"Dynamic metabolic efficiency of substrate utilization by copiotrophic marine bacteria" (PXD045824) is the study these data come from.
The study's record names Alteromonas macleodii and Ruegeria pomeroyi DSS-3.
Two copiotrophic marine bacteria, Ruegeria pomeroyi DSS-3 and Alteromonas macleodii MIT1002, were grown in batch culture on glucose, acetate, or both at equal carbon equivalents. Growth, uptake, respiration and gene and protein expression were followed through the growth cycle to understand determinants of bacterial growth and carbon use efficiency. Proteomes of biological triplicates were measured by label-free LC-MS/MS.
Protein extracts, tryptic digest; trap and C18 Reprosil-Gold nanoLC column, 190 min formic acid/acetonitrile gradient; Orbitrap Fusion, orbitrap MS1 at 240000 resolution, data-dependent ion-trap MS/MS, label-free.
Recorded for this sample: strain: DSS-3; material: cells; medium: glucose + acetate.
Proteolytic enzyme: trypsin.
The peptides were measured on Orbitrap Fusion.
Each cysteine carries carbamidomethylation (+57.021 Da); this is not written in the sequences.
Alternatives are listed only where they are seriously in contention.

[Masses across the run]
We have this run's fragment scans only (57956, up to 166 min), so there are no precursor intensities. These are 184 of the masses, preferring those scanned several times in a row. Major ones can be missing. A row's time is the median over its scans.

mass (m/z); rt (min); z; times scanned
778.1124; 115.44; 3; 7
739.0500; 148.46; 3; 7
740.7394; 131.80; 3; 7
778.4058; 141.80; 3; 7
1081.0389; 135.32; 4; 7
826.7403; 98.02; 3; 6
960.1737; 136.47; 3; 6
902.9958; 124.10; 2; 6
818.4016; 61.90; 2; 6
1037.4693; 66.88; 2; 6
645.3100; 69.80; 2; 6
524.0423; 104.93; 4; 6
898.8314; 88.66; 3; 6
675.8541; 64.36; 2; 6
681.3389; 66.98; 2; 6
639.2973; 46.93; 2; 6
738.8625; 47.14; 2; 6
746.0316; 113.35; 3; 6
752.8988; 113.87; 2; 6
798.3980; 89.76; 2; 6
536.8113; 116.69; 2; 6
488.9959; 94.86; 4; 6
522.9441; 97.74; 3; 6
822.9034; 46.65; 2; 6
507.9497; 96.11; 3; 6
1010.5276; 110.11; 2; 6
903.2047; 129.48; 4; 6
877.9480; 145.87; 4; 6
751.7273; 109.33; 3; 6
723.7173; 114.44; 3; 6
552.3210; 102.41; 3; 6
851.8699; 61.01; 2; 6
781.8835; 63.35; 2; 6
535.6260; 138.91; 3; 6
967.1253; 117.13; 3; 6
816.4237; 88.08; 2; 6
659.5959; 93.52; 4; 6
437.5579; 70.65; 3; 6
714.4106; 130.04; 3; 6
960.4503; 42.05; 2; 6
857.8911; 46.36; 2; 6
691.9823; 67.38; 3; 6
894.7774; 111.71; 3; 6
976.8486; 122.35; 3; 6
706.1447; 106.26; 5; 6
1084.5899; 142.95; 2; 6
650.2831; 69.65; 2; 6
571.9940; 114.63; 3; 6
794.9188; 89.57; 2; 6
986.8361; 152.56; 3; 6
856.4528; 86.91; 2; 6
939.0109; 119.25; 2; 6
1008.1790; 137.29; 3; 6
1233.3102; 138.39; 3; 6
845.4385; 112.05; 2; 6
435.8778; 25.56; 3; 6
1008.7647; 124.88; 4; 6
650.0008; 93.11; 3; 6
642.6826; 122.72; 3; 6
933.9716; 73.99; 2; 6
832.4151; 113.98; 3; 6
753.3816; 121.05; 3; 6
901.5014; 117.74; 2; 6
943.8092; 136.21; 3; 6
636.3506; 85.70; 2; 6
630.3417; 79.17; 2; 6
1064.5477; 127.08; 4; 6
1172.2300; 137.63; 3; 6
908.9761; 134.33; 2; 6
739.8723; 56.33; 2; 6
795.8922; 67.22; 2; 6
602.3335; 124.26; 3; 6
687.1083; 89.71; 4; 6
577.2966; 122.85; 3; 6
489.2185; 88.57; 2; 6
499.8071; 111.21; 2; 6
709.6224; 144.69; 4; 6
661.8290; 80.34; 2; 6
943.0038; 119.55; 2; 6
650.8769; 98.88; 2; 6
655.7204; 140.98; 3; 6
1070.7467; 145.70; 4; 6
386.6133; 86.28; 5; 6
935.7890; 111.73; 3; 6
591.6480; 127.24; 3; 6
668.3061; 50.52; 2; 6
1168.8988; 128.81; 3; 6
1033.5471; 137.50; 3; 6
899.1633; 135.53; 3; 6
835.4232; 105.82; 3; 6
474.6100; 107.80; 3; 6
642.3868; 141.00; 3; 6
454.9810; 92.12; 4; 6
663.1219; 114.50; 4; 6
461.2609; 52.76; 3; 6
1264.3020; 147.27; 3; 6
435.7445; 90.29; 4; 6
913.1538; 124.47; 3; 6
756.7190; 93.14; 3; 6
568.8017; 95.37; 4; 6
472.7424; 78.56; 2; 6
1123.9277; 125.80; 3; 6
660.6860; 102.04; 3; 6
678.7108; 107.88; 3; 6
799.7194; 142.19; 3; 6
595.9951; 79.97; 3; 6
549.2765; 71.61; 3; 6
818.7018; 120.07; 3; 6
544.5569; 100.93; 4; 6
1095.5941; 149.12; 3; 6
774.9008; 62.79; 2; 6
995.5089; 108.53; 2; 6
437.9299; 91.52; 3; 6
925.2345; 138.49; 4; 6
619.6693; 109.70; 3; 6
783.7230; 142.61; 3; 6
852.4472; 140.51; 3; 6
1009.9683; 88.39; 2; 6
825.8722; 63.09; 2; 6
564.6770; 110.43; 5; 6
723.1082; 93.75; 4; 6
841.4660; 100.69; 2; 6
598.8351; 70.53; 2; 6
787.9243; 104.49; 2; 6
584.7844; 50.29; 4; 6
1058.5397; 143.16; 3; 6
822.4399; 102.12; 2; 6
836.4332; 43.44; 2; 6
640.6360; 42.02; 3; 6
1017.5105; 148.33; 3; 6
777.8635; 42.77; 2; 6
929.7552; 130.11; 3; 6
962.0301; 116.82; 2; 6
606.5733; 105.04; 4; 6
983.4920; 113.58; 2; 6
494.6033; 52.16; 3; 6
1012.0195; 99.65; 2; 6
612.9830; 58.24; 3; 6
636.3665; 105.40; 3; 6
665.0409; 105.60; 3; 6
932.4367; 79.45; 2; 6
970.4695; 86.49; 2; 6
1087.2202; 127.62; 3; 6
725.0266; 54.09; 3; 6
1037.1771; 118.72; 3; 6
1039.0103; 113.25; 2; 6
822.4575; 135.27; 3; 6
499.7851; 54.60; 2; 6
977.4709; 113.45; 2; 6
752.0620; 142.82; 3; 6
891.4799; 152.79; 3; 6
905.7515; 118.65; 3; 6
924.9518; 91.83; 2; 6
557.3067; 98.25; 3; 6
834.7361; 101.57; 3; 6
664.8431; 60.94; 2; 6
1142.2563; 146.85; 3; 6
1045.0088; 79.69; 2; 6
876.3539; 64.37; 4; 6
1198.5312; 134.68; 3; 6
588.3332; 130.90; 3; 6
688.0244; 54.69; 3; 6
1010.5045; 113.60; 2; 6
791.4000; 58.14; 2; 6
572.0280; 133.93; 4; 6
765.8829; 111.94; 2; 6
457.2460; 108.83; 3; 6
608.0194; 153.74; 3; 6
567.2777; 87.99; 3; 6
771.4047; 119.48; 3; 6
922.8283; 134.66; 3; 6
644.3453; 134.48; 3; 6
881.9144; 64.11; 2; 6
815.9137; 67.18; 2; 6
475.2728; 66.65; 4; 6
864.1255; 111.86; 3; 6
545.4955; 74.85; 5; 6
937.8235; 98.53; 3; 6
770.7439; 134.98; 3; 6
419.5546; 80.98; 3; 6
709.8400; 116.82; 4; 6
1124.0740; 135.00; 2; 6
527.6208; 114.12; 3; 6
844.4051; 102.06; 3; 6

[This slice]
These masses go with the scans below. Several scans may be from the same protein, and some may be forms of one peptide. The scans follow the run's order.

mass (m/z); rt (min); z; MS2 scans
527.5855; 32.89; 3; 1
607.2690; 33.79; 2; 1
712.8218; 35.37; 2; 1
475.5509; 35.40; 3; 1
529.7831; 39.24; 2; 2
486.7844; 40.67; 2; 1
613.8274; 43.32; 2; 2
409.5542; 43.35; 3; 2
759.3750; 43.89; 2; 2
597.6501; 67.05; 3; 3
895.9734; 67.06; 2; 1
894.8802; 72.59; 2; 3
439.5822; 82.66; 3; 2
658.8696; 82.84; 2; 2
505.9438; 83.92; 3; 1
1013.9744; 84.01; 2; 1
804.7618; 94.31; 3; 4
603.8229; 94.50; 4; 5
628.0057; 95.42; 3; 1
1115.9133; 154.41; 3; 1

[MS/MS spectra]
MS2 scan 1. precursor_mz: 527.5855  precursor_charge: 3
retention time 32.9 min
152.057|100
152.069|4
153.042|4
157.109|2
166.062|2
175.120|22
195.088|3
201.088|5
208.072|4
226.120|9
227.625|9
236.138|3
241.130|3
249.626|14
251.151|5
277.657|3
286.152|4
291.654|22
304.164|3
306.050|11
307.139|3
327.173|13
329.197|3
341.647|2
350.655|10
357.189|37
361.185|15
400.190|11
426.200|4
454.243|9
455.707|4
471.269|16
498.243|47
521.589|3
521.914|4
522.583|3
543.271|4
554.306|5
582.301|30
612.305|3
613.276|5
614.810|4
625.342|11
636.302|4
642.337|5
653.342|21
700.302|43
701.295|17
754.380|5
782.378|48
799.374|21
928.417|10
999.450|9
Candidates, best first:
- REAPQAEVSDHGER: confident
Protein: Guanine deaminase (SPO2956, Q5LP92)
What each peak is: [(782.378, "b7+"), (498.243, "y4+"), (700.302, "y6+"), (357.189, "b3+"), (582.301, "b5+"), (291.654, "b5++"), (175.120, "y1+"), (799.374, "y7+"), (653.342, "b6+"), (361.185, "y3+"), (249.626, "y4++"), (327.173, "b6++"), (625.342, "a6+"), (400.190, "y7++"), (928.417, "y8+"), (350.655, "y6++"), (454.243, "b4+"), (226.120, "internal PQ"), (227.625, "b4++"), (999.450, "y9+"), (613.276, "y5+"), (201.088, "internal EA"), (554.306, "a5+"), (286.152, "b2+"), (426.200, "internal EAPQ"), (521.914, "precursor-NH3+++"), (455.707, "y8-H2O++"), (612.305, "internal PQAEVS"), (307.139, "y5++"), (329.197, "a3+"), (521.589, "precursor-H2O+++"), (304.164, "y2+"), (195.088, "internal HG"), (341.647, "y6-H2O++"), (157.109, "y1-H2O+")]

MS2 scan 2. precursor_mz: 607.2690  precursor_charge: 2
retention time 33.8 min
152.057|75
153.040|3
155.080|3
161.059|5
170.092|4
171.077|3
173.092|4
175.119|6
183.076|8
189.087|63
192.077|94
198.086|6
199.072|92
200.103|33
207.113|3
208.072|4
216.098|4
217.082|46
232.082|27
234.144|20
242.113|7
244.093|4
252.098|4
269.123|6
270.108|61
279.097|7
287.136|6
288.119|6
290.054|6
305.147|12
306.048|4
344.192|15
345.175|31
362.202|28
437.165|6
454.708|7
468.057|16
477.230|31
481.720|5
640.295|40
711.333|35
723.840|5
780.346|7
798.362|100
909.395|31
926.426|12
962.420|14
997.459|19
Candidates, best first:
- DTAQSAYDQSK: confident
Protein: Guanine deaminase (SPO2956, Q5LP92)
What each peak is: [(798.362, "y7+"), (199.072, "b2-H2O+"), (189.087, "a2+"), (270.108, "b3-H2O+"), (217.082, "b2+"), (640.295, "y5+"), (711.333, "y6+"), (200.103, "internal AQ"), (345.175, "y3-NH3+"), (477.230, "y4+"), (909.395, "y8-NH3+"), (362.202, "y3+"), (234.144, "y2+"), (997.459, "y9+"), (344.192, "y3-H2O+"), (926.426, "y8+"), (454.708, "y8-H2O++"), (780.346, "y7-H2O+"), (279.097, "internal YD"), (198.086, "internal QS-H2O"), (287.136, "internal AQS"), (437.165, "internal SAYD"), (269.123, "internal AQS-H2O"), (288.119, "b3+"), (244.093, "internal DQ"), (216.098, "internal QS"), (173.092, "internal TA"), (155.080, "internal TA-H2O")]

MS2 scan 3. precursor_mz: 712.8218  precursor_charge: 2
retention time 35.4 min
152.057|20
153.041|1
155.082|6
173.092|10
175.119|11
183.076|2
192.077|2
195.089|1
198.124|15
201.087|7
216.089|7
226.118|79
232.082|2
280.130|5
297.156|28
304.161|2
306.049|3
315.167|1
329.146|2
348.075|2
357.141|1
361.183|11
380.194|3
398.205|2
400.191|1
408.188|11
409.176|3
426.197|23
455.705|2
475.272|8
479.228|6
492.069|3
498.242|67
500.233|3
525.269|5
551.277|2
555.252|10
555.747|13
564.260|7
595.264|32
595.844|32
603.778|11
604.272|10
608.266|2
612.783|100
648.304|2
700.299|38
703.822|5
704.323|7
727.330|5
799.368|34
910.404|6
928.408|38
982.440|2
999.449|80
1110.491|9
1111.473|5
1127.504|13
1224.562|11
Relative to scan 1, this peptide measures about 156.11 Da lighter. The peaks in common include scan 1's y2+, y3+, y4+, y6+, y7+, y7++, y8+ and y9+. Shifted by that mass: scan 1's b3+ to 201.087 (b2+ here), b5+ to 426.197 (b4+ here).
Candidates, best first:
- EAPQAEVSDHGER: confident
Protein: Guanine deaminase (SPO2956, Q5LP92)
What each peak is: [(612.783, "y11++"), (999.449, "y9+"), (226.118, "internal PQ"), (498.242, "y4+"), (928.408, "y8+"), (700.299, "y6+"), (799.368, "y7+"), (595.264, "y5-H2O+"), (297.156, "internal APQ"), (426.197, "b4+"), (198.124, "internal PQ-CO"), (555.747, "y10-NH3++"), (1127.504, "y10+"), (408.188, "b4-H2O+"), (603.778, "y11-H2O++"), (361.183, "y3+"), (175.119, "y1+"), (1224.562, "y11+"), (173.092, "a2+"), (604.272, "y11-NH3++"), (555.252, "y10-H2O++"), (1110.491, "y10-NH3+"), (704.323, "precursor-H2O++ isotope"), (564.260, "y10++"), (201.087, "b2+"), (479.228, "b5-H2O+"), (910.404, "y8-H2O+"), (703.822, "precursor-H2O++"), (280.130, "b3-H2O+"), (525.269, "internal PQAEV"), (409.176, "b4-NH3+"), (500.233, "y9++"), (648.304, "y12++"), (608.266, "b6-H2O+"), (183.076, "b2-H2O+"), (455.705, "y8-H2O++"), (398.205, "a4+"), (329.146, "internal QAE"), (304.161, "y2+"), (400.191, "y7++"), (195.089, "internal HG")]

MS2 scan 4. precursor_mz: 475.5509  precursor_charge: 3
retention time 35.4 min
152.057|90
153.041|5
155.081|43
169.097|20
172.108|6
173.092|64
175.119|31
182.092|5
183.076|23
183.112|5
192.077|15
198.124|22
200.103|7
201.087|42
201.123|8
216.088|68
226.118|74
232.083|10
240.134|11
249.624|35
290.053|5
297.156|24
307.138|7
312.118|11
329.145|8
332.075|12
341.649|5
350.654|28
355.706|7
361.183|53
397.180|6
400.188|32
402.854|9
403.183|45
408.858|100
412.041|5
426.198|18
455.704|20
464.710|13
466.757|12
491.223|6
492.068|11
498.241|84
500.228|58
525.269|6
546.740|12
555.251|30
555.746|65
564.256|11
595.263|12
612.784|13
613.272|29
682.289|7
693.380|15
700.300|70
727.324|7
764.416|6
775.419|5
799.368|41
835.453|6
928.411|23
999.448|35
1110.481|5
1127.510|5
Same neutral mass as scan 3, at another charge and at about the same time. Shared peaks include scan 3's y7+, y7++, y8+, y9+, y9++, y10+, y10++ and y11++.
Candidates, best first:
- EAPQAEVSDHGER: confident
Protein: Guanine deaminase (SPO2956, Q5LP92)
What each peak is: [(408.858, "y11+++"), (498.241, "y4+"), (226.118, "internal PQ"), (700.300, "y6+"), (555.746, "y10-NH3++"), (173.092, "a2+"), (500.228, "y9++"), (361.183, "y3+"), (201.087, "b2+"), (799.368, "y7+"), (999.448, "y9+"), (249.624, "y4++"), (400.188, "y7++"), (175.119, "y1+"), (555.251, "y10-H2O++"), (613.272, "y5+"), (350.654, "y6++"), (297.156, "internal APQ"), (928.411, "y8+"), (183.076, "b2-H2O+"), (198.124, "internal PQ-CO"), (169.097, "internal AP"), (455.704, "y8-H2O++"), (426.198, "b4+"), (612.784, "y11++"), (464.710, "y8++"), (595.263, "y5-H2O+"), (564.256, "y10++"), (329.145, "internal QAE"), (307.138, "y5++"), (682.289, "y6-H2O+"), (200.103, "internal QA"), (172.108, "internal QA-CO"), (491.223, "y9-H2O++"), (525.269, "internal PQAEV"), (341.649, "y6-H2O++"), (1110.481, "y10-NH3+"), (1127.510, "y10+")]

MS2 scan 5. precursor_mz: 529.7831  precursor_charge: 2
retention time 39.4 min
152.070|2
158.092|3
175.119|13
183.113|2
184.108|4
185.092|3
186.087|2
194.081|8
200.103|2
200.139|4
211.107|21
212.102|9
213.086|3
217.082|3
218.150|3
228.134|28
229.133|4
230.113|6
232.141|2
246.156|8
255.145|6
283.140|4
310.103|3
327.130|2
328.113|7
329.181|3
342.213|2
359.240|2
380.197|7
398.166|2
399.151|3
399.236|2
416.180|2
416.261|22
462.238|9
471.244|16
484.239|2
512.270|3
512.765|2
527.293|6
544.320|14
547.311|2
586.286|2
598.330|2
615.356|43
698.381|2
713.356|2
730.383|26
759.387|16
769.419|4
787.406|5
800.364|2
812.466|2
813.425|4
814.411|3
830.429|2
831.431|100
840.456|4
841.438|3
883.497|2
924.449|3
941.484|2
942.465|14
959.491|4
Candidates, best first:
- VQTDAQGLAR: confident
Protein: PAN domain protein (SPO0133, Q5LWT4)
What each peak is: [(831.431, "y8+"), (615.356, "y6+"), (228.134, "b2+"), (730.383, "y7+"), (416.261, "y4+"), (211.107, "b2-NH3+"), (471.244, "y9-H2O++"), (544.320, "y5+"), (942.465, "y9-NH3+"), (175.119, "y1+"), (212.102, "internal QT-H2O"), (246.156, "y2+"), (527.293, "y5-NH3+"), (230.113, "internal QT"), (959.491, "y9+"), (200.139, "a2+"), (814.411, "y8-NH3+"), (329.181, "b3+"), (217.082, "internal TD"), (158.092, "y1-NH3+"), (598.330, "y6-NH3+"), (359.240, "y3+"), (186.087, "internal QG"), (399.236, "y4-NH3+"), (941.484, "y9-H2O+"), (200.103, "internal AQ"), (713.356, "y7-NH3+"), (416.180, "internal QTDA"), (342.213, "y3-NH3+")]

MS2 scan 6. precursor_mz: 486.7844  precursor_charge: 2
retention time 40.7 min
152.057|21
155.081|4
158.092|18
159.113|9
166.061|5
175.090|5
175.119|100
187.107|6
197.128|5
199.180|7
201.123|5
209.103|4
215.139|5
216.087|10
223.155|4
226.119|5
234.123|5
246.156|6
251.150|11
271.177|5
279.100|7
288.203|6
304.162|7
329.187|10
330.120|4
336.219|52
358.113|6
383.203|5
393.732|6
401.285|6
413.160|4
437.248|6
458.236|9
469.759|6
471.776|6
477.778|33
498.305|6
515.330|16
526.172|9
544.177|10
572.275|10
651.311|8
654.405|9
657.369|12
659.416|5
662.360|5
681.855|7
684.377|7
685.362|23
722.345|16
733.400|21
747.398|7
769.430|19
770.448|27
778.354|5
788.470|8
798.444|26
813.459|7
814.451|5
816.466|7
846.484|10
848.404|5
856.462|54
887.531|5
Candidates, best first:
- VSDRNLLR: confident
Protein: PAN domain protein (SPO0133, Q5LWT4)
What each peak is: [(175.119, "y1+"), (856.462, "y7-NH3+"), (336.219, "y5++"), (477.778, "precursor-H2O++"), (770.448, "a7+"), (798.444, "b7+"), (685.362, "b6+"), (769.430, "y6-NH3+"), (158.092, "y1-NH3+"), (515.330, "y4+"), (657.369, "a6+"), (572.275, "b5+"), (159.113, "a2+"), (654.405, "y5-NH3+"), (458.236, "b4+"), (401.285, "y3+"), (288.203, "y2+"), (498.305, "y4-NH3+"), (393.732, "y6++"), (437.248, "y7++"), (187.107, "b2+"), (271.177, "y2-NH3+")]

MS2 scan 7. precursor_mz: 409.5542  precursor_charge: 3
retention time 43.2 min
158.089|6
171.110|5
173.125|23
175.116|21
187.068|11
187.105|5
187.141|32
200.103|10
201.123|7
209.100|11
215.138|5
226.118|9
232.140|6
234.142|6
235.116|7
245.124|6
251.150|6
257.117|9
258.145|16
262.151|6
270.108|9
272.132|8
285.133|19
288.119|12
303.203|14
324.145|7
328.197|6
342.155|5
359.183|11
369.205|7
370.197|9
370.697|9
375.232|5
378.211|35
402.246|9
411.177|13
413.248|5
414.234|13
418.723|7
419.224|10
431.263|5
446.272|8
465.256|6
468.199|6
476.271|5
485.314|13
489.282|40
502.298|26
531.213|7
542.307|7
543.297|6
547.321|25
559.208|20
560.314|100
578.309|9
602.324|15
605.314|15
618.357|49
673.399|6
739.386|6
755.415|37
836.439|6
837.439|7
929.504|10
Candidates, best first:
- AGETIHATALSR: confident
Protein: PAN domain protein (SPO0133, Q5LWT4)
What each peak is: [(618.357, "y6+"), (755.415, "y7+"), (378.211, "y7++"), (547.321, "y5+"), (175.116, "y1+"), (288.119, "internal GET"), (578.309, "y11++"), (270.108, "internal GET-H2O"), (446.272, "y4+"), (369.205, "y7-H2O++"), (262.151, "y2+"), (245.124, "y2-NH3+"), (476.271, "y9-H2O++"), (375.232, "y3+")]
Further peaks fit a co-eluting peptide: HFGCGYAQGVK, charge 3, m/z 408.53; its peaks: b2+ 285.133, y3+ 303.203, b3+ 342.155, y4+ 431.263, y5+ 502.298, b5+ 559.208

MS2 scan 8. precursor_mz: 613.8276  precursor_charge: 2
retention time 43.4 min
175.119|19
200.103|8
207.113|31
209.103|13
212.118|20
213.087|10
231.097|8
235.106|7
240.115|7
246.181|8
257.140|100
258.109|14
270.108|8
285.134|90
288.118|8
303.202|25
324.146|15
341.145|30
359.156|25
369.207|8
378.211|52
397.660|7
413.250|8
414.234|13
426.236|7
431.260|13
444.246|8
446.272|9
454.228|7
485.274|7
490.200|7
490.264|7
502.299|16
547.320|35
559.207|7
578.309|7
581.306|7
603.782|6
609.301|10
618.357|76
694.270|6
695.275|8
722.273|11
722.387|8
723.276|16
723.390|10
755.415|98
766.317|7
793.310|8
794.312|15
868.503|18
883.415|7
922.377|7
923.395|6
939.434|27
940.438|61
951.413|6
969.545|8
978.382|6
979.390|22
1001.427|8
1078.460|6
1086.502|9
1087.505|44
Same neutral mass as scan 7, at another charge and at about the same time. Shared peaks include scan 7's y1+, y4+, y5+, y6+, y7+, y7++ and y11++.
Candidates, best first:
- AGETIHATALSR: confident
Protein: PAN domain protein (SPO0133, Q5LWT4)
What each peak is: [(755.415, "y7+"), (618.357, "y6+"), (378.211, "y7++"), (547.320, "y5+"), (341.145, "b4-H2O+"), (359.156, "b4+"), (175.119, "y1+"), (868.503, "y8+"), (258.109, "b3+"), (609.301, "b6+"), (446.272, "y4+"), (969.545, "y9+"), (369.207, "y7-H2O++"), (288.118, "internal GET"), (270.108, "internal GET-H2O"), (426.236, "y8-NH3++"), (581.306, "a6+"), (485.274, "y9++"), (578.309, "y11++"), (454.228, "b5-H2O+")]
Further peaks fit a co-eluting peptide: HFGCGYAQGVK, charge 2, m/z 612.28; its peaks: y2+ 246.181, b2+ 285.134, y3+ 303.202, y4+ 431.260, y5+ 502.299, b5+ 559.207, b6+ 722.273, y7+ 722.387, b7+ 793.310, y9+ 939.434, b9+ 978.382, y10+ 1086.502

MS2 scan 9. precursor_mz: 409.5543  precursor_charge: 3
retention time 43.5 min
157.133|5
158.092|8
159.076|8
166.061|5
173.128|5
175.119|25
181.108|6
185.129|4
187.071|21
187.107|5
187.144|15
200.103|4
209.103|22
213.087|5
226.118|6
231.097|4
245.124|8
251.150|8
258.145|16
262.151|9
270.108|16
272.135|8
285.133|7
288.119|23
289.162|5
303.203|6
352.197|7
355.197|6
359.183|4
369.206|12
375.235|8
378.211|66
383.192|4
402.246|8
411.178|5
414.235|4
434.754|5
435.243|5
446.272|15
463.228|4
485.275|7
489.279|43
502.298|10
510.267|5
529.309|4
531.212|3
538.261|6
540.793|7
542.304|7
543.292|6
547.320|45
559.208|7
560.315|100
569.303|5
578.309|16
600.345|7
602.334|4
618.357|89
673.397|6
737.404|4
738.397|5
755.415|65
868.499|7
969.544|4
Same precursor as scan 7 and at about the same time. The peaks in common include that scan's y2+, y3+, y4+, y5+, y6+, y7+, y7++ and y11++.
Candidates, best first:
- AGETIHATALSR: confident
Protein: PAN domain protein (SPO0133, Q5LWT4)
What each peak is: [(618.357, "y6+"), (378.211, "y7++"), (755.415, "y7+"), (547.320, "y5+"), (175.119, "y1+"), (288.119, "internal GET"), (209.103, "internal HA"), (187.071, "internal GE"), (578.309, "y11++"), (270.108, "internal GET-H2O"), (446.272, "y4+"), (369.206, "y7-H2O++"), (262.151, "y2+"), (245.124, "y2-NH3+"), (159.076, "internal GE-CO"), (251.150, "internal IH"), (375.235, "y3+"), (158.092, "y1-NH3+"), (868.499, "y8+"), (540.793, "y10-H2O++"), (600.345, "y6-H2O+"), (485.275, "y9++"), (352.197, "internal TIH"), (181.108, "internal HA-CO"), (213.087, "internal ET-H2O"), (434.754, "y8++"), (157.133, "internal AL-CO"), (569.303, "y11-H2O++"), (969.544, "y9+"), (737.404, "y7-H2O+"), (231.097, "internal ET"), (529.309, "y5-H2O+"), (185.129, "internal AL")]

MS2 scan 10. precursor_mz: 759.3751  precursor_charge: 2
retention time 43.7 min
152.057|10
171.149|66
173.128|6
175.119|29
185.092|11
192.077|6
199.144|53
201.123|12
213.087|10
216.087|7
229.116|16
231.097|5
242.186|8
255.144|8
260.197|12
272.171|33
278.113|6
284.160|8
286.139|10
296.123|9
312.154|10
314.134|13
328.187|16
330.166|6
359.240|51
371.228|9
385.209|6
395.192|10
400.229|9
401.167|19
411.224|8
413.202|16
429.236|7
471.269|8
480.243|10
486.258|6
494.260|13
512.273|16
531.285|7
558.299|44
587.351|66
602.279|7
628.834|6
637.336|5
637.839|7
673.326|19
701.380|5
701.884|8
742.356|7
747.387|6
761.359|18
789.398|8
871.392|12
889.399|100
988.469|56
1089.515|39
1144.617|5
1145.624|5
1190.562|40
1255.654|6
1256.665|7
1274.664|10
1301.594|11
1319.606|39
Candidates, best first:
- VVETTVESDSAQPR: confident
Protein: PAN domain protein (SPO0133, Q5LWT4)
What each peak is: [(889.399, "y8+"), (171.149, "a2+"), (988.469, "y9+"), (199.144, "b2+"), (558.299, "y5+"), (1190.562, "y11+"), (1089.515, "y10+"), (1319.606, "y12+"), (272.171, "y2+"), (175.119, "y1+"), (673.326, "y6+"), (328.187, "b3+"), (512.273, "b5-H2O+"), (229.116, "internal VE"), (871.392, "y8-H2O+"), (201.123, "internal TV"), (1301.594, "y12-H2O+"), (213.087, "internal ET-H2O"), (312.154, "internal VET-H2O"), (400.229, "y3+"), (411.224, "b4-H2O+"), (255.144, "y2-NH3+"), (471.269, "y4+"), (429.236, "b4+"), (173.128, "internal TV-CO"), (330.166, "internal VET"), (231.097, "internal ET")]
Further peaks fit a co-eluting peptide: IKEGVAKAEAEEIK, charge 2, m/z 757.92; its peaks: b2+ 242.186, y2+ 260.197, b3+ 371.228, y7+ 789.398, y11+ 1144.617, b12+ 1255.654

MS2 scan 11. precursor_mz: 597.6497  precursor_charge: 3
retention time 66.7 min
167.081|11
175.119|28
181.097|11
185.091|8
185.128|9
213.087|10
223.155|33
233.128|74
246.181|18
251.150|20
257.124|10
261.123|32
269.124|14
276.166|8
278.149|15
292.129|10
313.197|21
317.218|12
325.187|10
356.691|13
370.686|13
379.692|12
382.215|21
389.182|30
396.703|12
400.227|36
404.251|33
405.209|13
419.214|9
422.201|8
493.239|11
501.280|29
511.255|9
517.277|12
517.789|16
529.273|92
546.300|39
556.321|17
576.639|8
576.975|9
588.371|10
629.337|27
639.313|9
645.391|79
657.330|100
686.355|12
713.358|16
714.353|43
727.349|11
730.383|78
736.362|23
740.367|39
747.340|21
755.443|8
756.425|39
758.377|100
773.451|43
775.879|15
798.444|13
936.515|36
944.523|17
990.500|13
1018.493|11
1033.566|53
Candidates, best first:
- RGVSEQTPYQGALSAVK: confident
Protein: PAN domain protein (SPO0133, Q5LWT4)
What each peak is: [(758.377, "b7+"), (657.330, "b6+"), (529.273, "b5+"), (645.391, "y7+"), (730.383, "a7+"), (233.128, "internal PY-CO"), (1033.566, "y10+"), (773.451, "y8+"), (740.367, "b7-H2O+"), (756.425, "y8-NH3+"), (936.515, "y9+"), (400.227, "b4+"), (404.251, "y4+"), (261.123, "internal PY"), (389.182, "internal PYQ"), (501.280, "a5+"), (629.337, "a6+"), (313.197, "b3+"), (246.181, "y2+"), (370.686, "b7-H2O++"), (990.500, "a9+"), (379.692, "b7++"), (317.218, "y3+"), (1018.493, "b9+"), (257.124, "internal QGA"), (292.129, "internal YQ"), (588.371, "y6+"), (639.313, "b6-H2O+"), (419.214, "b8-H2O++"), (185.128, "internal AL"), (755.443, "y8-H2O+")]
Further peaks fit a co-eluting peptide: RGASIALEAANPAYETR, charge 3, m/z 597.31; its peaks: y1+ 175.119, y2+ 276.166, y3+ 405.209, b6+ 556.321, y6+ 736.362, b8+ 798.444

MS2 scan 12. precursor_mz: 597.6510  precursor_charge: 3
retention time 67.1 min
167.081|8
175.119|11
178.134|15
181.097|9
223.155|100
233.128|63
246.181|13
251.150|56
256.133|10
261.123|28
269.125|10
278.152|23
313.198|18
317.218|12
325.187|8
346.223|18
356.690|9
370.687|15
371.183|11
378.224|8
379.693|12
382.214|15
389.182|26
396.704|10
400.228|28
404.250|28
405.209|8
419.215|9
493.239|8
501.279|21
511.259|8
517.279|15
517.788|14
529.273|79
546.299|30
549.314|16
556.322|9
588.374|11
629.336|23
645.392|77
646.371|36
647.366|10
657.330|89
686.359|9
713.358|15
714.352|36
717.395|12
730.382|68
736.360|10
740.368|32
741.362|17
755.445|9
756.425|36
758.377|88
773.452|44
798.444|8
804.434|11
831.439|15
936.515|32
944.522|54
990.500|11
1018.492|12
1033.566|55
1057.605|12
Same precursor as scan 11 and at about the same time. Recurring here: scan 11's y2+, y3+, y4+, y6+, y7+, y8+, y9+ and y10+.
Candidates, best first:
- RGVSEQTPYQGALSAVK: confident
Protein: PAN domain protein (SPO0133, Q5LWT4)
What each peak is: [(657.330, "b6+"), (758.377, "b7+"), (529.273, "b5+"), (645.392, "y7+"), (730.382, "a7+"), (233.128, "internal PY-CO"), (1033.566, "y10+"), (773.452, "y8+"), (756.425, "y8-NH3+"), (936.515, "y9+"), (740.368, "b7-H2O+"), (400.228, "b4+"), (404.250, "y4+"), (261.123, "internal PY"), (389.182, "internal PYQ"), (629.336, "a6+"), (501.279, "a5+"), (313.198, "b3+"), (370.687, "b7-H2O++"), (246.181, "y2+"), (1018.492, "b9+"), (317.218, "y3+"), (379.693, "b7++"), (371.183, "b7-NH3++"), (588.374, "y6+"), (990.500, "a9+"), (256.133, "b5-H2O++"), (755.445, "y8-H2O+"), (419.215, "b8-H2O++"), (378.224, "y8-H2O++"), (511.259, "b5-H2O+")]
Further peaks fit a co-eluting peptide: RGASIALEAANPAYETR, charge 3, m/z 597.31; its peaks: y1+ 175.119, y3+ 405.209, b6+ 556.322, y6+ 736.360, b8+ 798.444

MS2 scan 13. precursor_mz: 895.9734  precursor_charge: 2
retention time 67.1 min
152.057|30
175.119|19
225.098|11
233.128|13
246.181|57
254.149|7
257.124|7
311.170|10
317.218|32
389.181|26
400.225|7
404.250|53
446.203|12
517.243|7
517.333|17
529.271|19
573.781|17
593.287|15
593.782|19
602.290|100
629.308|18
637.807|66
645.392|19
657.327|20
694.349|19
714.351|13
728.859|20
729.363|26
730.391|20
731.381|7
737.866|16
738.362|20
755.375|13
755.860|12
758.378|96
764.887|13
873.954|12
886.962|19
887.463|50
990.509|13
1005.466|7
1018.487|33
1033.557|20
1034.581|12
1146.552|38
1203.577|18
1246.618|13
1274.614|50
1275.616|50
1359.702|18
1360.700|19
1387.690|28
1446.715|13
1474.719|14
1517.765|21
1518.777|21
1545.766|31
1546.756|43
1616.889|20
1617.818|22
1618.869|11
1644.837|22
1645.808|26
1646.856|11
The same neutral mass as scan 12, at another charge and at about the same time. Recurring here: that scan's b6+, b7+, b9+, y2+, y3+, y4+, y7+ and y10+.
Candidates, best first:
- RGVSEQTPYQGALSAVK: confident
Protein: PAN domain protein (SPO0133, Q5LWT4)
What each peak is: [(602.290, "b11++"), (758.378, "b7+"), (637.807, "b12++"), (246.181, "y2+"), (404.250, "y4+"), (1274.614, "b12+"), (1275.616, "b12+ isotope"), (887.463, "precursor-NH3++"), (1146.552, "b10+"), (1018.487, "b9+"), (317.218, "y3+"), (1545.766, "b15+"), (1387.690, "b13+"), (389.181, "internal PYQ"), (729.363, "b14-NH3++"), (1644.837, "b16+"), (1617.818, "y16-NH3+"), (1518.777, "a15+ isotope"), (1517.765, "a15+"), (1033.557, "y10+"), (657.327, "b6+"), (728.859, "b14-H2O++"), (738.362, "b14++ isotope"), (645.392, "y7+"), (529.271, "b5+"), (886.962, "precursor-H2O++"), (593.782, "b11-NH3++"), (694.349, "b13++"), (1360.700, "a13+ isotope"), (1359.702, "a13+"), (1203.577, "b11+"), (573.781, "b10++"), (517.333, "y5+"), (737.866, "b14++"), (593.287, "b11-H2O++"), (1474.719, "b14+"), (1246.618, "a12+"), (446.203, "internal PYQG"), (257.124, "internal QGA"), (517.243, "internal PYQGA"), (400.225, "b4+")]

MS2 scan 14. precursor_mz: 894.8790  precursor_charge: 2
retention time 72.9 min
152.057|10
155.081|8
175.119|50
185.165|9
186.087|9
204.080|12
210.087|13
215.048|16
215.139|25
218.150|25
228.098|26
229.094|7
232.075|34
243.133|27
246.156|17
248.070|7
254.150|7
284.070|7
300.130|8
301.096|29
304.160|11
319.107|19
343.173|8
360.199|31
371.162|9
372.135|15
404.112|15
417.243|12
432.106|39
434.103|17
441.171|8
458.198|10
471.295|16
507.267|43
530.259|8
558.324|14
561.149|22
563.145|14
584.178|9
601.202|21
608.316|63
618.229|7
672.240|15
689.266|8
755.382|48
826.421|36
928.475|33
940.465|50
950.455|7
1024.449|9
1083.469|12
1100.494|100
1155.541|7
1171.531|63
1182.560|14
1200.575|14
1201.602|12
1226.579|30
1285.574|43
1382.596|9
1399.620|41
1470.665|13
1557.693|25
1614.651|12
Candidates, best first:
- ACSANNACNAFTFNAR: confident
Protein: PAN domain protein (SPO0133, Q5LWT4)
What each peak is: [(1100.494, "y9+"), (608.316, "y5+"), (1171.531, "y10+"), (175.119, "y1+"), (940.465, "y8+"), (755.382, "y6+"), (1285.574, "y11+"), (507.267, "y4+"), (1399.620, "y12+"), (826.421, "y7+"), (232.075, "b2+"), (360.199, "y3+"), (301.096, "b3-H2O+"), (1557.693, "y14+"), (601.202, "b6-NH3+"), (319.107, "b3+"), (246.156, "y2+"), (372.135, "b4-H2O+"), (672.240, "b7-NH3+"), (1470.665, "y13+"), (1083.469, "y9-NH3+"), (204.080, "a2+"), (1614.651, "b15+"), (186.087, "internal AN"), (1382.596, "y12-NH3+"), (689.266, "b7+"), (343.173, "y3-NH3+"), (300.130, "internal ANN"), (618.229, "b6+"), (229.094, "internal NN"), (248.070, "internal CS")]

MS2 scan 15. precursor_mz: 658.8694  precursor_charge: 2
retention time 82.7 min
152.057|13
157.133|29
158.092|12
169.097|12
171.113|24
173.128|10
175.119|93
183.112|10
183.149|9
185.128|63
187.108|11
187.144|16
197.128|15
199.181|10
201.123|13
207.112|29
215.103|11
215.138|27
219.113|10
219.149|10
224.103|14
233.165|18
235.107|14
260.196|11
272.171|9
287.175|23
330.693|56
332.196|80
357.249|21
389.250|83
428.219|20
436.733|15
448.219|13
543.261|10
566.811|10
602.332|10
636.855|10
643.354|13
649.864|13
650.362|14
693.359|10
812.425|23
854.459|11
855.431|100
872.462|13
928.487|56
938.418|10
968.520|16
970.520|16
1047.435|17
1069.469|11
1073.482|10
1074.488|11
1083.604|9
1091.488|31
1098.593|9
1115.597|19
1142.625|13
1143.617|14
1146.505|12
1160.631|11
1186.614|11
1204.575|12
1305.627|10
Candidates, best first:
- LAFLPDRDLTR: confident
Protein: PAN domain protein (SPO0133, Q5LWT4)
What each peak is: [(855.431, "y7-NH3+"), (175.119, "y1+"), (389.250, "y3+"), (332.196, "b3+"), (185.128, "b2+"), (928.487, "b8+"), (330.693, "y5++"), (157.133, "a2+"), (215.138, "internal LT"), (428.219, "y7-NH3++"), (968.520, "y8-NH3+"), (187.144, "internal LT-CO"), (436.733, "y7++"), (197.128, "internal LT-H2O"), (650.362, "precursor-NH3++"), (872.462, "y7+"), (1142.625, "b10+"), (643.354, "y5-NH3+"), (649.864, "precursor-H2O++"), (158.092, "y1-NH3+"), (1186.614, "y10-NH3+"), (566.811, "y9++"), (602.332, "y10++"), (219.113, "internal AF")]

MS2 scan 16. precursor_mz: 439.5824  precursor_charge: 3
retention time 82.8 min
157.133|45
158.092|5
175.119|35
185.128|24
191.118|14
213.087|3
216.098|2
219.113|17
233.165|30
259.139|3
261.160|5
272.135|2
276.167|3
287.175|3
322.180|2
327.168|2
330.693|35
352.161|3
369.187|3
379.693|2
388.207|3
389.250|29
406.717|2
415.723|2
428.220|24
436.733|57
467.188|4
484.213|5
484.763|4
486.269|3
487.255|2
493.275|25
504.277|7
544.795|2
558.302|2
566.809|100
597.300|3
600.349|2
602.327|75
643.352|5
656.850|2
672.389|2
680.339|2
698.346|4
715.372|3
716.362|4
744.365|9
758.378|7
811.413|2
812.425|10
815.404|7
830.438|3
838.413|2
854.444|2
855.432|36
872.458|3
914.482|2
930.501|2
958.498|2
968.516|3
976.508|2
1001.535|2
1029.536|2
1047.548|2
The same neutral mass as scan 15, in a different charge state and at about the same time. Shared peaks include scan 15's b2+, y1+, y3+, y5++, y7+, y7++, y9++ and y10++.
Candidates, best first:
- LAFLPDRDLTR: confident
Protein: PAN domain protein (SPO0133, Q5LWT4)
What each peak is: [(566.809, "y9++"), (602.327, "y10++"), (436.733, "y7++"), (157.133, "a2+"), (855.432, "y7-NH3+"), (175.119, "y1+"), (330.693, "y5++"), (233.165, "internal FL-CO"), (389.250, "y3+"), (493.275, "y8++"), (428.220, "y7-NH3++"), (185.128, "b2+"), (219.113, "internal AF"), (191.118, "internal AF-CO"), (758.378, "y6-NH3+"), (504.277, "y4+"), (158.092, "y1-NH3+"), (261.160, "internal FL"), (484.213, "internal PDRD"), (643.352, "y5-NH3+"), (484.763, "y8-NH3++"), (698.346, "internal PDRDLT"), (597.300, "internal PDRDL"), (276.167, "y2+"), (872.458, "y7+"), (968.516, "y8-NH3+"), (213.087, "internal PD"), (259.139, "y2-NH3+"), (369.187, "internal PDR"), (388.207, "y6++"), (486.269, "y4-H2O+"), (854.444, "y7-H2O+"), (272.135, "internal DR"), (322.180, "y5-NH3++"), (487.255, "y4-NH3+"), (379.693, "y6-NH3++")]

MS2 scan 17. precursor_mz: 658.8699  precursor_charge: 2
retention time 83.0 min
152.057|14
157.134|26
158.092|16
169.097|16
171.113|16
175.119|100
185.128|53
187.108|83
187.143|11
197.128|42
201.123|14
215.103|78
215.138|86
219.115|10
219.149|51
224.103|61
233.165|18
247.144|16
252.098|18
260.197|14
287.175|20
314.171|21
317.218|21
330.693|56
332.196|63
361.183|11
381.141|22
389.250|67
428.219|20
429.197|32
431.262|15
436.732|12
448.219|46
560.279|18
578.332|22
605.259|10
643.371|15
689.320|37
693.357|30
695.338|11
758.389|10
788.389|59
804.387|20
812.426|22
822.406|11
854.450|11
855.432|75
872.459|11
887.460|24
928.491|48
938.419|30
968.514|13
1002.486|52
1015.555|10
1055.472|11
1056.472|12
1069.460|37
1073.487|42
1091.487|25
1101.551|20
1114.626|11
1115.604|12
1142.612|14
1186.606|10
Same neutral mass as scan 16, at another charge and at about the same time. The peaks in common include that scan's b2+, y1+, y3+, y5++, y7+ and y7++.
Candidates, best first:
- LAFLPDRDLTR: confident
Protein: PAN domain protein (SPO0133, Q5LWT4)
What each peak is: [(175.119, "y1+"), (855.432, "y7-NH3+"), (389.250, "y3+"), (332.196, "b3+"), (330.693, "y5++"), (185.128, "b2+"), (928.491, "b8+"), (157.134, "a2+"), (428.219, "y7-NH3++"), (158.092, "y1-NH3+"), (1142.612, "b10+"), (968.514, "y8-NH3+"), (436.732, "y7++"), (854.450, "y7-H2O+"), (872.459, "y7+"), (1114.626, "a10+")]

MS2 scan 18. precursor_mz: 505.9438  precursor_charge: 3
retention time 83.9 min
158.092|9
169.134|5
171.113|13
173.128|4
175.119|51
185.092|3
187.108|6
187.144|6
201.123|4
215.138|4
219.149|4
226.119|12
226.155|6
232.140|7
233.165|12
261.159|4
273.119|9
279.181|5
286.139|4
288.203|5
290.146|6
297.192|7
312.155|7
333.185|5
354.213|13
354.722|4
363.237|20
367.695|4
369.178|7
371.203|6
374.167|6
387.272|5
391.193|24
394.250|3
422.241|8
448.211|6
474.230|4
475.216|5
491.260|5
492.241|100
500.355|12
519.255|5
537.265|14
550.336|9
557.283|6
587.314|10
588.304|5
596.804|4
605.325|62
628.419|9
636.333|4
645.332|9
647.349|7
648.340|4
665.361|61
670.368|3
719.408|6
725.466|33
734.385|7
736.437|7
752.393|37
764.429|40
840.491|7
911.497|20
Candidates, best first:
- KPAGPVDVFLTTDR: confident
Protein: PAN domain protein (SPO0133, Q5LWT4)
What each peak is: [(492.241, "y4+"), (605.325, "y5+"), (665.361, "b7+"), (175.119, "y1+"), (764.429, "b8+"), (752.393, "y6+"), (391.193, "y3+"), (911.497, "b9+"), (537.265, "internal PAGPVD"), (354.213, "b4+"), (233.165, "internal FL-CO"), (226.119, "internal PAG"), (587.314, "y5-H2O+"), (158.092, "y1-NH3+"), (273.119, "y2-NH3+"), (550.336, "b6+"), (422.241, "internal PAGPV"), (369.178, "internal GPVD"), (297.192, "b3+"), (312.155, "internal PVD"), (647.349, "b7-H2O+"), (734.385, "y6-H2O+"), (736.437, "a8+"), (226.155, "b2+"), (374.167, "y3-NH3+"), (187.144, "internal LT-CO"), (290.146, "y2+"), (279.181, "b3-H2O+"), (475.216, "y4-NH3+"), (588.304, "y5-NH3+"), (333.185, "b7++"), (474.230, "y4-H2O+"), (261.159, "internal FL"), (215.138, "internal LT"), (648.340, "b7-NH3+"), (367.695, "y6-H2O++")]
Further peaks fit a co-eluting peptide: GLDPQLVLR, charge 2, m/z 505.80; its peaks: b2+ 171.113, b3+ 286.139, y2+ 288.203, y3+ 387.272, y4+ 500.355, y6+ 725.466, y7+ 840.491

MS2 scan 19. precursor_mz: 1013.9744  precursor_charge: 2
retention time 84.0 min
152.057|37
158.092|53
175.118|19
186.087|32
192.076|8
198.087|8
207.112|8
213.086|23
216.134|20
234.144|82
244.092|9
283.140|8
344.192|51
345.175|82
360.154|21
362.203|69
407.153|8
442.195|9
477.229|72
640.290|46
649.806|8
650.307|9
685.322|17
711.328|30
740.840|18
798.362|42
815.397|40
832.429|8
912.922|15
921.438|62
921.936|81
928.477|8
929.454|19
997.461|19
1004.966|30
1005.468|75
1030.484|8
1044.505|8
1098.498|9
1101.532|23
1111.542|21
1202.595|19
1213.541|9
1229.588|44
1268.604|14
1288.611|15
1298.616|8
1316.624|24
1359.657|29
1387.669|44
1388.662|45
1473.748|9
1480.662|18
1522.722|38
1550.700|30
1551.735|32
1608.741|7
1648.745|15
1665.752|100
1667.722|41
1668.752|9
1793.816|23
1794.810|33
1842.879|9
Against scan 2, this peptide measures about 813.41 Da heavier. Shared peaks include scan 2's y2+, y3+, y4+, y5+, y6+, y7+ and y9+. Moved by the same mass: scan 2's b2+ to 1030.484 (b9+ here), b3+ to 1101.532 (b10+ here).
Candidates, best first:
- NAPDFLRDTAQSAYDQSK: confident
Protein: Guanine deaminase (SPO2956, Q5LP92)
What each peak is: [(1665.752, "b15+"), (234.144, "y2+"), (345.175, "y3-NH3+"), (921.936, "y16++ isotope"), (1005.468, "precursor-NH3++"), (477.229, "y4+"), (362.203, "y3+"), (921.438, "y16++"), (158.092, "a2+"), (344.192, "y3-H2O+"), (640.290, "y5+"), (1388.662, "b13+ isotope"), (1387.669, "b13+"), (1229.588, "b11+"), (798.362, "y7+"), (815.397, "y14++"), (1794.810, "b16+ isotope"), (186.087, "b2+"), (711.328, "y6+"), (1004.966, "precursor-H2O++"), (1359.657, "a13+"), (1316.624, "b12+"), (213.086, "internal PD"), (1101.532, "b10+"), (1793.816, "b16+"), (360.154, "internal PDF"), (216.134, "y2-H2O+"), (997.461, "y9+"), (929.454, "b8+"), (685.322, "y12++"), (912.922, "y16-NH3++"), (1648.745, "b15-NH3+"), (244.092, "internal DQ"), (1213.541, "y11+"), (1098.498, "y10+"), (650.307, "b12-NH3++"), (1030.484, "b9+"), (407.153, "internal YDQ"), (649.806, "b12-H2O++"), (1298.616, "b12-H2O+"), (283.140, "b3+")]

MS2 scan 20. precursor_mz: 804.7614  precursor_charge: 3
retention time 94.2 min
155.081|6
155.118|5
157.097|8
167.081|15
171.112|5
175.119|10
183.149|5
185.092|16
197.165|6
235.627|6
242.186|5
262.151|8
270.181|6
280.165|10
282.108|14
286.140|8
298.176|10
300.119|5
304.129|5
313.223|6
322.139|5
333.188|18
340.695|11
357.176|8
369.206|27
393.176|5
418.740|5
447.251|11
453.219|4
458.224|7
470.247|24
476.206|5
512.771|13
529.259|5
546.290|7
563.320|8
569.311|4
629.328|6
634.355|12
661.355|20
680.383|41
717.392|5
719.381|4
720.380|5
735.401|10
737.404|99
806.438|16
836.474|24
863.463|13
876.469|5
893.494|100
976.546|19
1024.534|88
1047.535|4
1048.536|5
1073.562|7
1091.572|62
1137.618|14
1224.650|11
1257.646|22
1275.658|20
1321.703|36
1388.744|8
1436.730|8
Candidates, best first: not identified

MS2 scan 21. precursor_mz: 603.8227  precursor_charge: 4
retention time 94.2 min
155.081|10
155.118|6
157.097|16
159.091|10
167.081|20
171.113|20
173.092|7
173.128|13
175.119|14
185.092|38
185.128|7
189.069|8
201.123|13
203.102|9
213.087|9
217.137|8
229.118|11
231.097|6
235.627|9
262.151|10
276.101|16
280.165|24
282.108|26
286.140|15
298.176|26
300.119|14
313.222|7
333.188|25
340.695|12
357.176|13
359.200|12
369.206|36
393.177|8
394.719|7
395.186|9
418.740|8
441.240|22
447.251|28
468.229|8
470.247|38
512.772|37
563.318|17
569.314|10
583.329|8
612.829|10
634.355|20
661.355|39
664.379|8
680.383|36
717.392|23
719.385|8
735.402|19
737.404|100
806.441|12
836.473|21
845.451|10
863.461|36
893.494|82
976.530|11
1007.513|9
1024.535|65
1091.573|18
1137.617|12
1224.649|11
Candidates, best first: unassigned

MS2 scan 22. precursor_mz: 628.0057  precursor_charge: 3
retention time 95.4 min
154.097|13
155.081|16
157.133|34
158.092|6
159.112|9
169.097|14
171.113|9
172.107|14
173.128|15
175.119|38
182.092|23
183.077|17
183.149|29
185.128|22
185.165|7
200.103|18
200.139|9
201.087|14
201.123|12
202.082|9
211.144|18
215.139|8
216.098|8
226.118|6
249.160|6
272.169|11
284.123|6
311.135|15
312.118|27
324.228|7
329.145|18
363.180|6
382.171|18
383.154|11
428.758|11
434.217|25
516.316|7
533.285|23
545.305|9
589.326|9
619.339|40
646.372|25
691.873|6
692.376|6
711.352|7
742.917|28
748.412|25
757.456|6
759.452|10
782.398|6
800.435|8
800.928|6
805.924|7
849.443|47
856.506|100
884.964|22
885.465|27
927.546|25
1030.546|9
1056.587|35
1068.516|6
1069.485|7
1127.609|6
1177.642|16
Candidates, best first:
- LASDIQPREDVLAALDR: confident
Protein: PAN domain protein (SPO0133, Q5LWT4)
What each peak is: [(849.443, "y15++"), (175.119, "y1+"), (157.133, "a2+"), (885.465, "y16++ isotope"), (748.412, "y13++"), (185.128, "b2+"), (884.964, "y16++"), (545.305, "y5+"), (805.924, "y14++"), (692.376, "y12++ isotope"), (691.873, "y12++"), (757.456, "y7+"), (158.092, "y1-NH3+")]

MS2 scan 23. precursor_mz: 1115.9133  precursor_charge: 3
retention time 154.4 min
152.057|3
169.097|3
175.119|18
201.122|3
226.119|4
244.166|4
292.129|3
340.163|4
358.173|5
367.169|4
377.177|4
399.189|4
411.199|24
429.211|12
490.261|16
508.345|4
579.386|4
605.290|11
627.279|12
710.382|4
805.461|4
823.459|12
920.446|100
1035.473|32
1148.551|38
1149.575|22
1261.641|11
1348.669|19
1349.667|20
Candidates, best first:
- GTGAAAPALILATAGDTDLGFLSLIDPAFDLSDR: probable
Protein: PAN domain protein (SPO0133, Q5LWT4)
What each peak is: [(920.446, "y8+"), (1148.551, "y10+"), (1035.473, "y9+"), (411.199, "b6-H2O+"), (1349.667, "y12+ isotope"), (1348.669, "y12+"), (175.119, "y1+"), (490.261, "y4+"), (429.211, "b6+"), (823.459, "b10+"), (1261.641, "y11+"), (605.290, "y5+"), (358.173, "b5+"), (710.382, "b9+"), (579.386, "internal PALILA"), (340.163, "b5-H2O+"), (377.177, "y3+"), (805.461, "b10-H2O+"), (508.345, "internal PALIL"), (169.097, "internal AP"), (201.122, "internal LS")]

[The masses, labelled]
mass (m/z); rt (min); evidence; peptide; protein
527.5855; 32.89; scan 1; REAPQAEVSDHGER; Guanine deaminase (Q5LP92)
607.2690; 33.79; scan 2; DTAQSAYDQSK; Guanine deaminase (Q5LP92)
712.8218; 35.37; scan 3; EAPQAEVSDHGER; Guanine deaminase (Q5LP92)
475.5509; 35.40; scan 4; EAPQAEVSDHGER; Guanine deaminase (Q5LP92)
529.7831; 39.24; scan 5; VQTDAQGLAR; PAN domain protein (Q5LWT4)
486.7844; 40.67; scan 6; VSDRNLLR; PAN domain protein (Q5LWT4)
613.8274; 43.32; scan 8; AGETIHATALSR; PAN domain protein (Q5LWT4)
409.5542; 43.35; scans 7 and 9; AGETIHATALSR; PAN domain protein (Q5LWT4)
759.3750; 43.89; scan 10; VVETTVESDSAQPR; PAN domain protein (Q5LWT4)
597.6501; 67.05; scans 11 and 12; RGVSEQTPYQGALSAVK; PAN domain protein (Q5LWT4)
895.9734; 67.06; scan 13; RGVSEQTPYQGALSAVK; PAN domain protein (Q5LWT4)
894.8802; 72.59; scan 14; ACSANNACNAFTFNAR; PAN domain protein (Q5LWT4)
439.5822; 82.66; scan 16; LAFLPDRDLTR; PAN domain protein (Q5LWT4)
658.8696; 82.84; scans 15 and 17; LAFLPDRDLTR; PAN domain protein (Q5LWT4)
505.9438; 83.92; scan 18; KPAGPVDVFLTTDR; PAN domain protein (Q5LWT4)
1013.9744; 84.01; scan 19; NAPDFLRDTAQSAYDQSK; Guanine deaminase (Q5LP92)
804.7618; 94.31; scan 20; unassigned; -
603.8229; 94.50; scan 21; unassigned; -
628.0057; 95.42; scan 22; LASDIQPREDVLAALDR; PAN domain protein (Q5LWT4)
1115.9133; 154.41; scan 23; GTGAAAPALILATAGDTDLGFLSLIDPAFDLSDR; PAN domain protein (Q5LWT4)

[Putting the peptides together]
- Scans 1, 2, 3, 4 and 19: 4 peptides of Guanine deaminase (SPO2956, Q5LP92). These scans cover residues 51-64 and 165-182 of its 427 residues.
- Scans 5, 6, 7, 8, 9, 10, 11, 12, 13, 14, 15, 16, 17, 18, 22 and 23: 10 peptides of PAN domain protein (SPO0133, Q5LWT4). These scans cover residues 60-75, 83-99, 117-127, 247-263, 272-285, 399-406, 534-543, 551-584, 590-603 and 608-619 of its 1808 residues.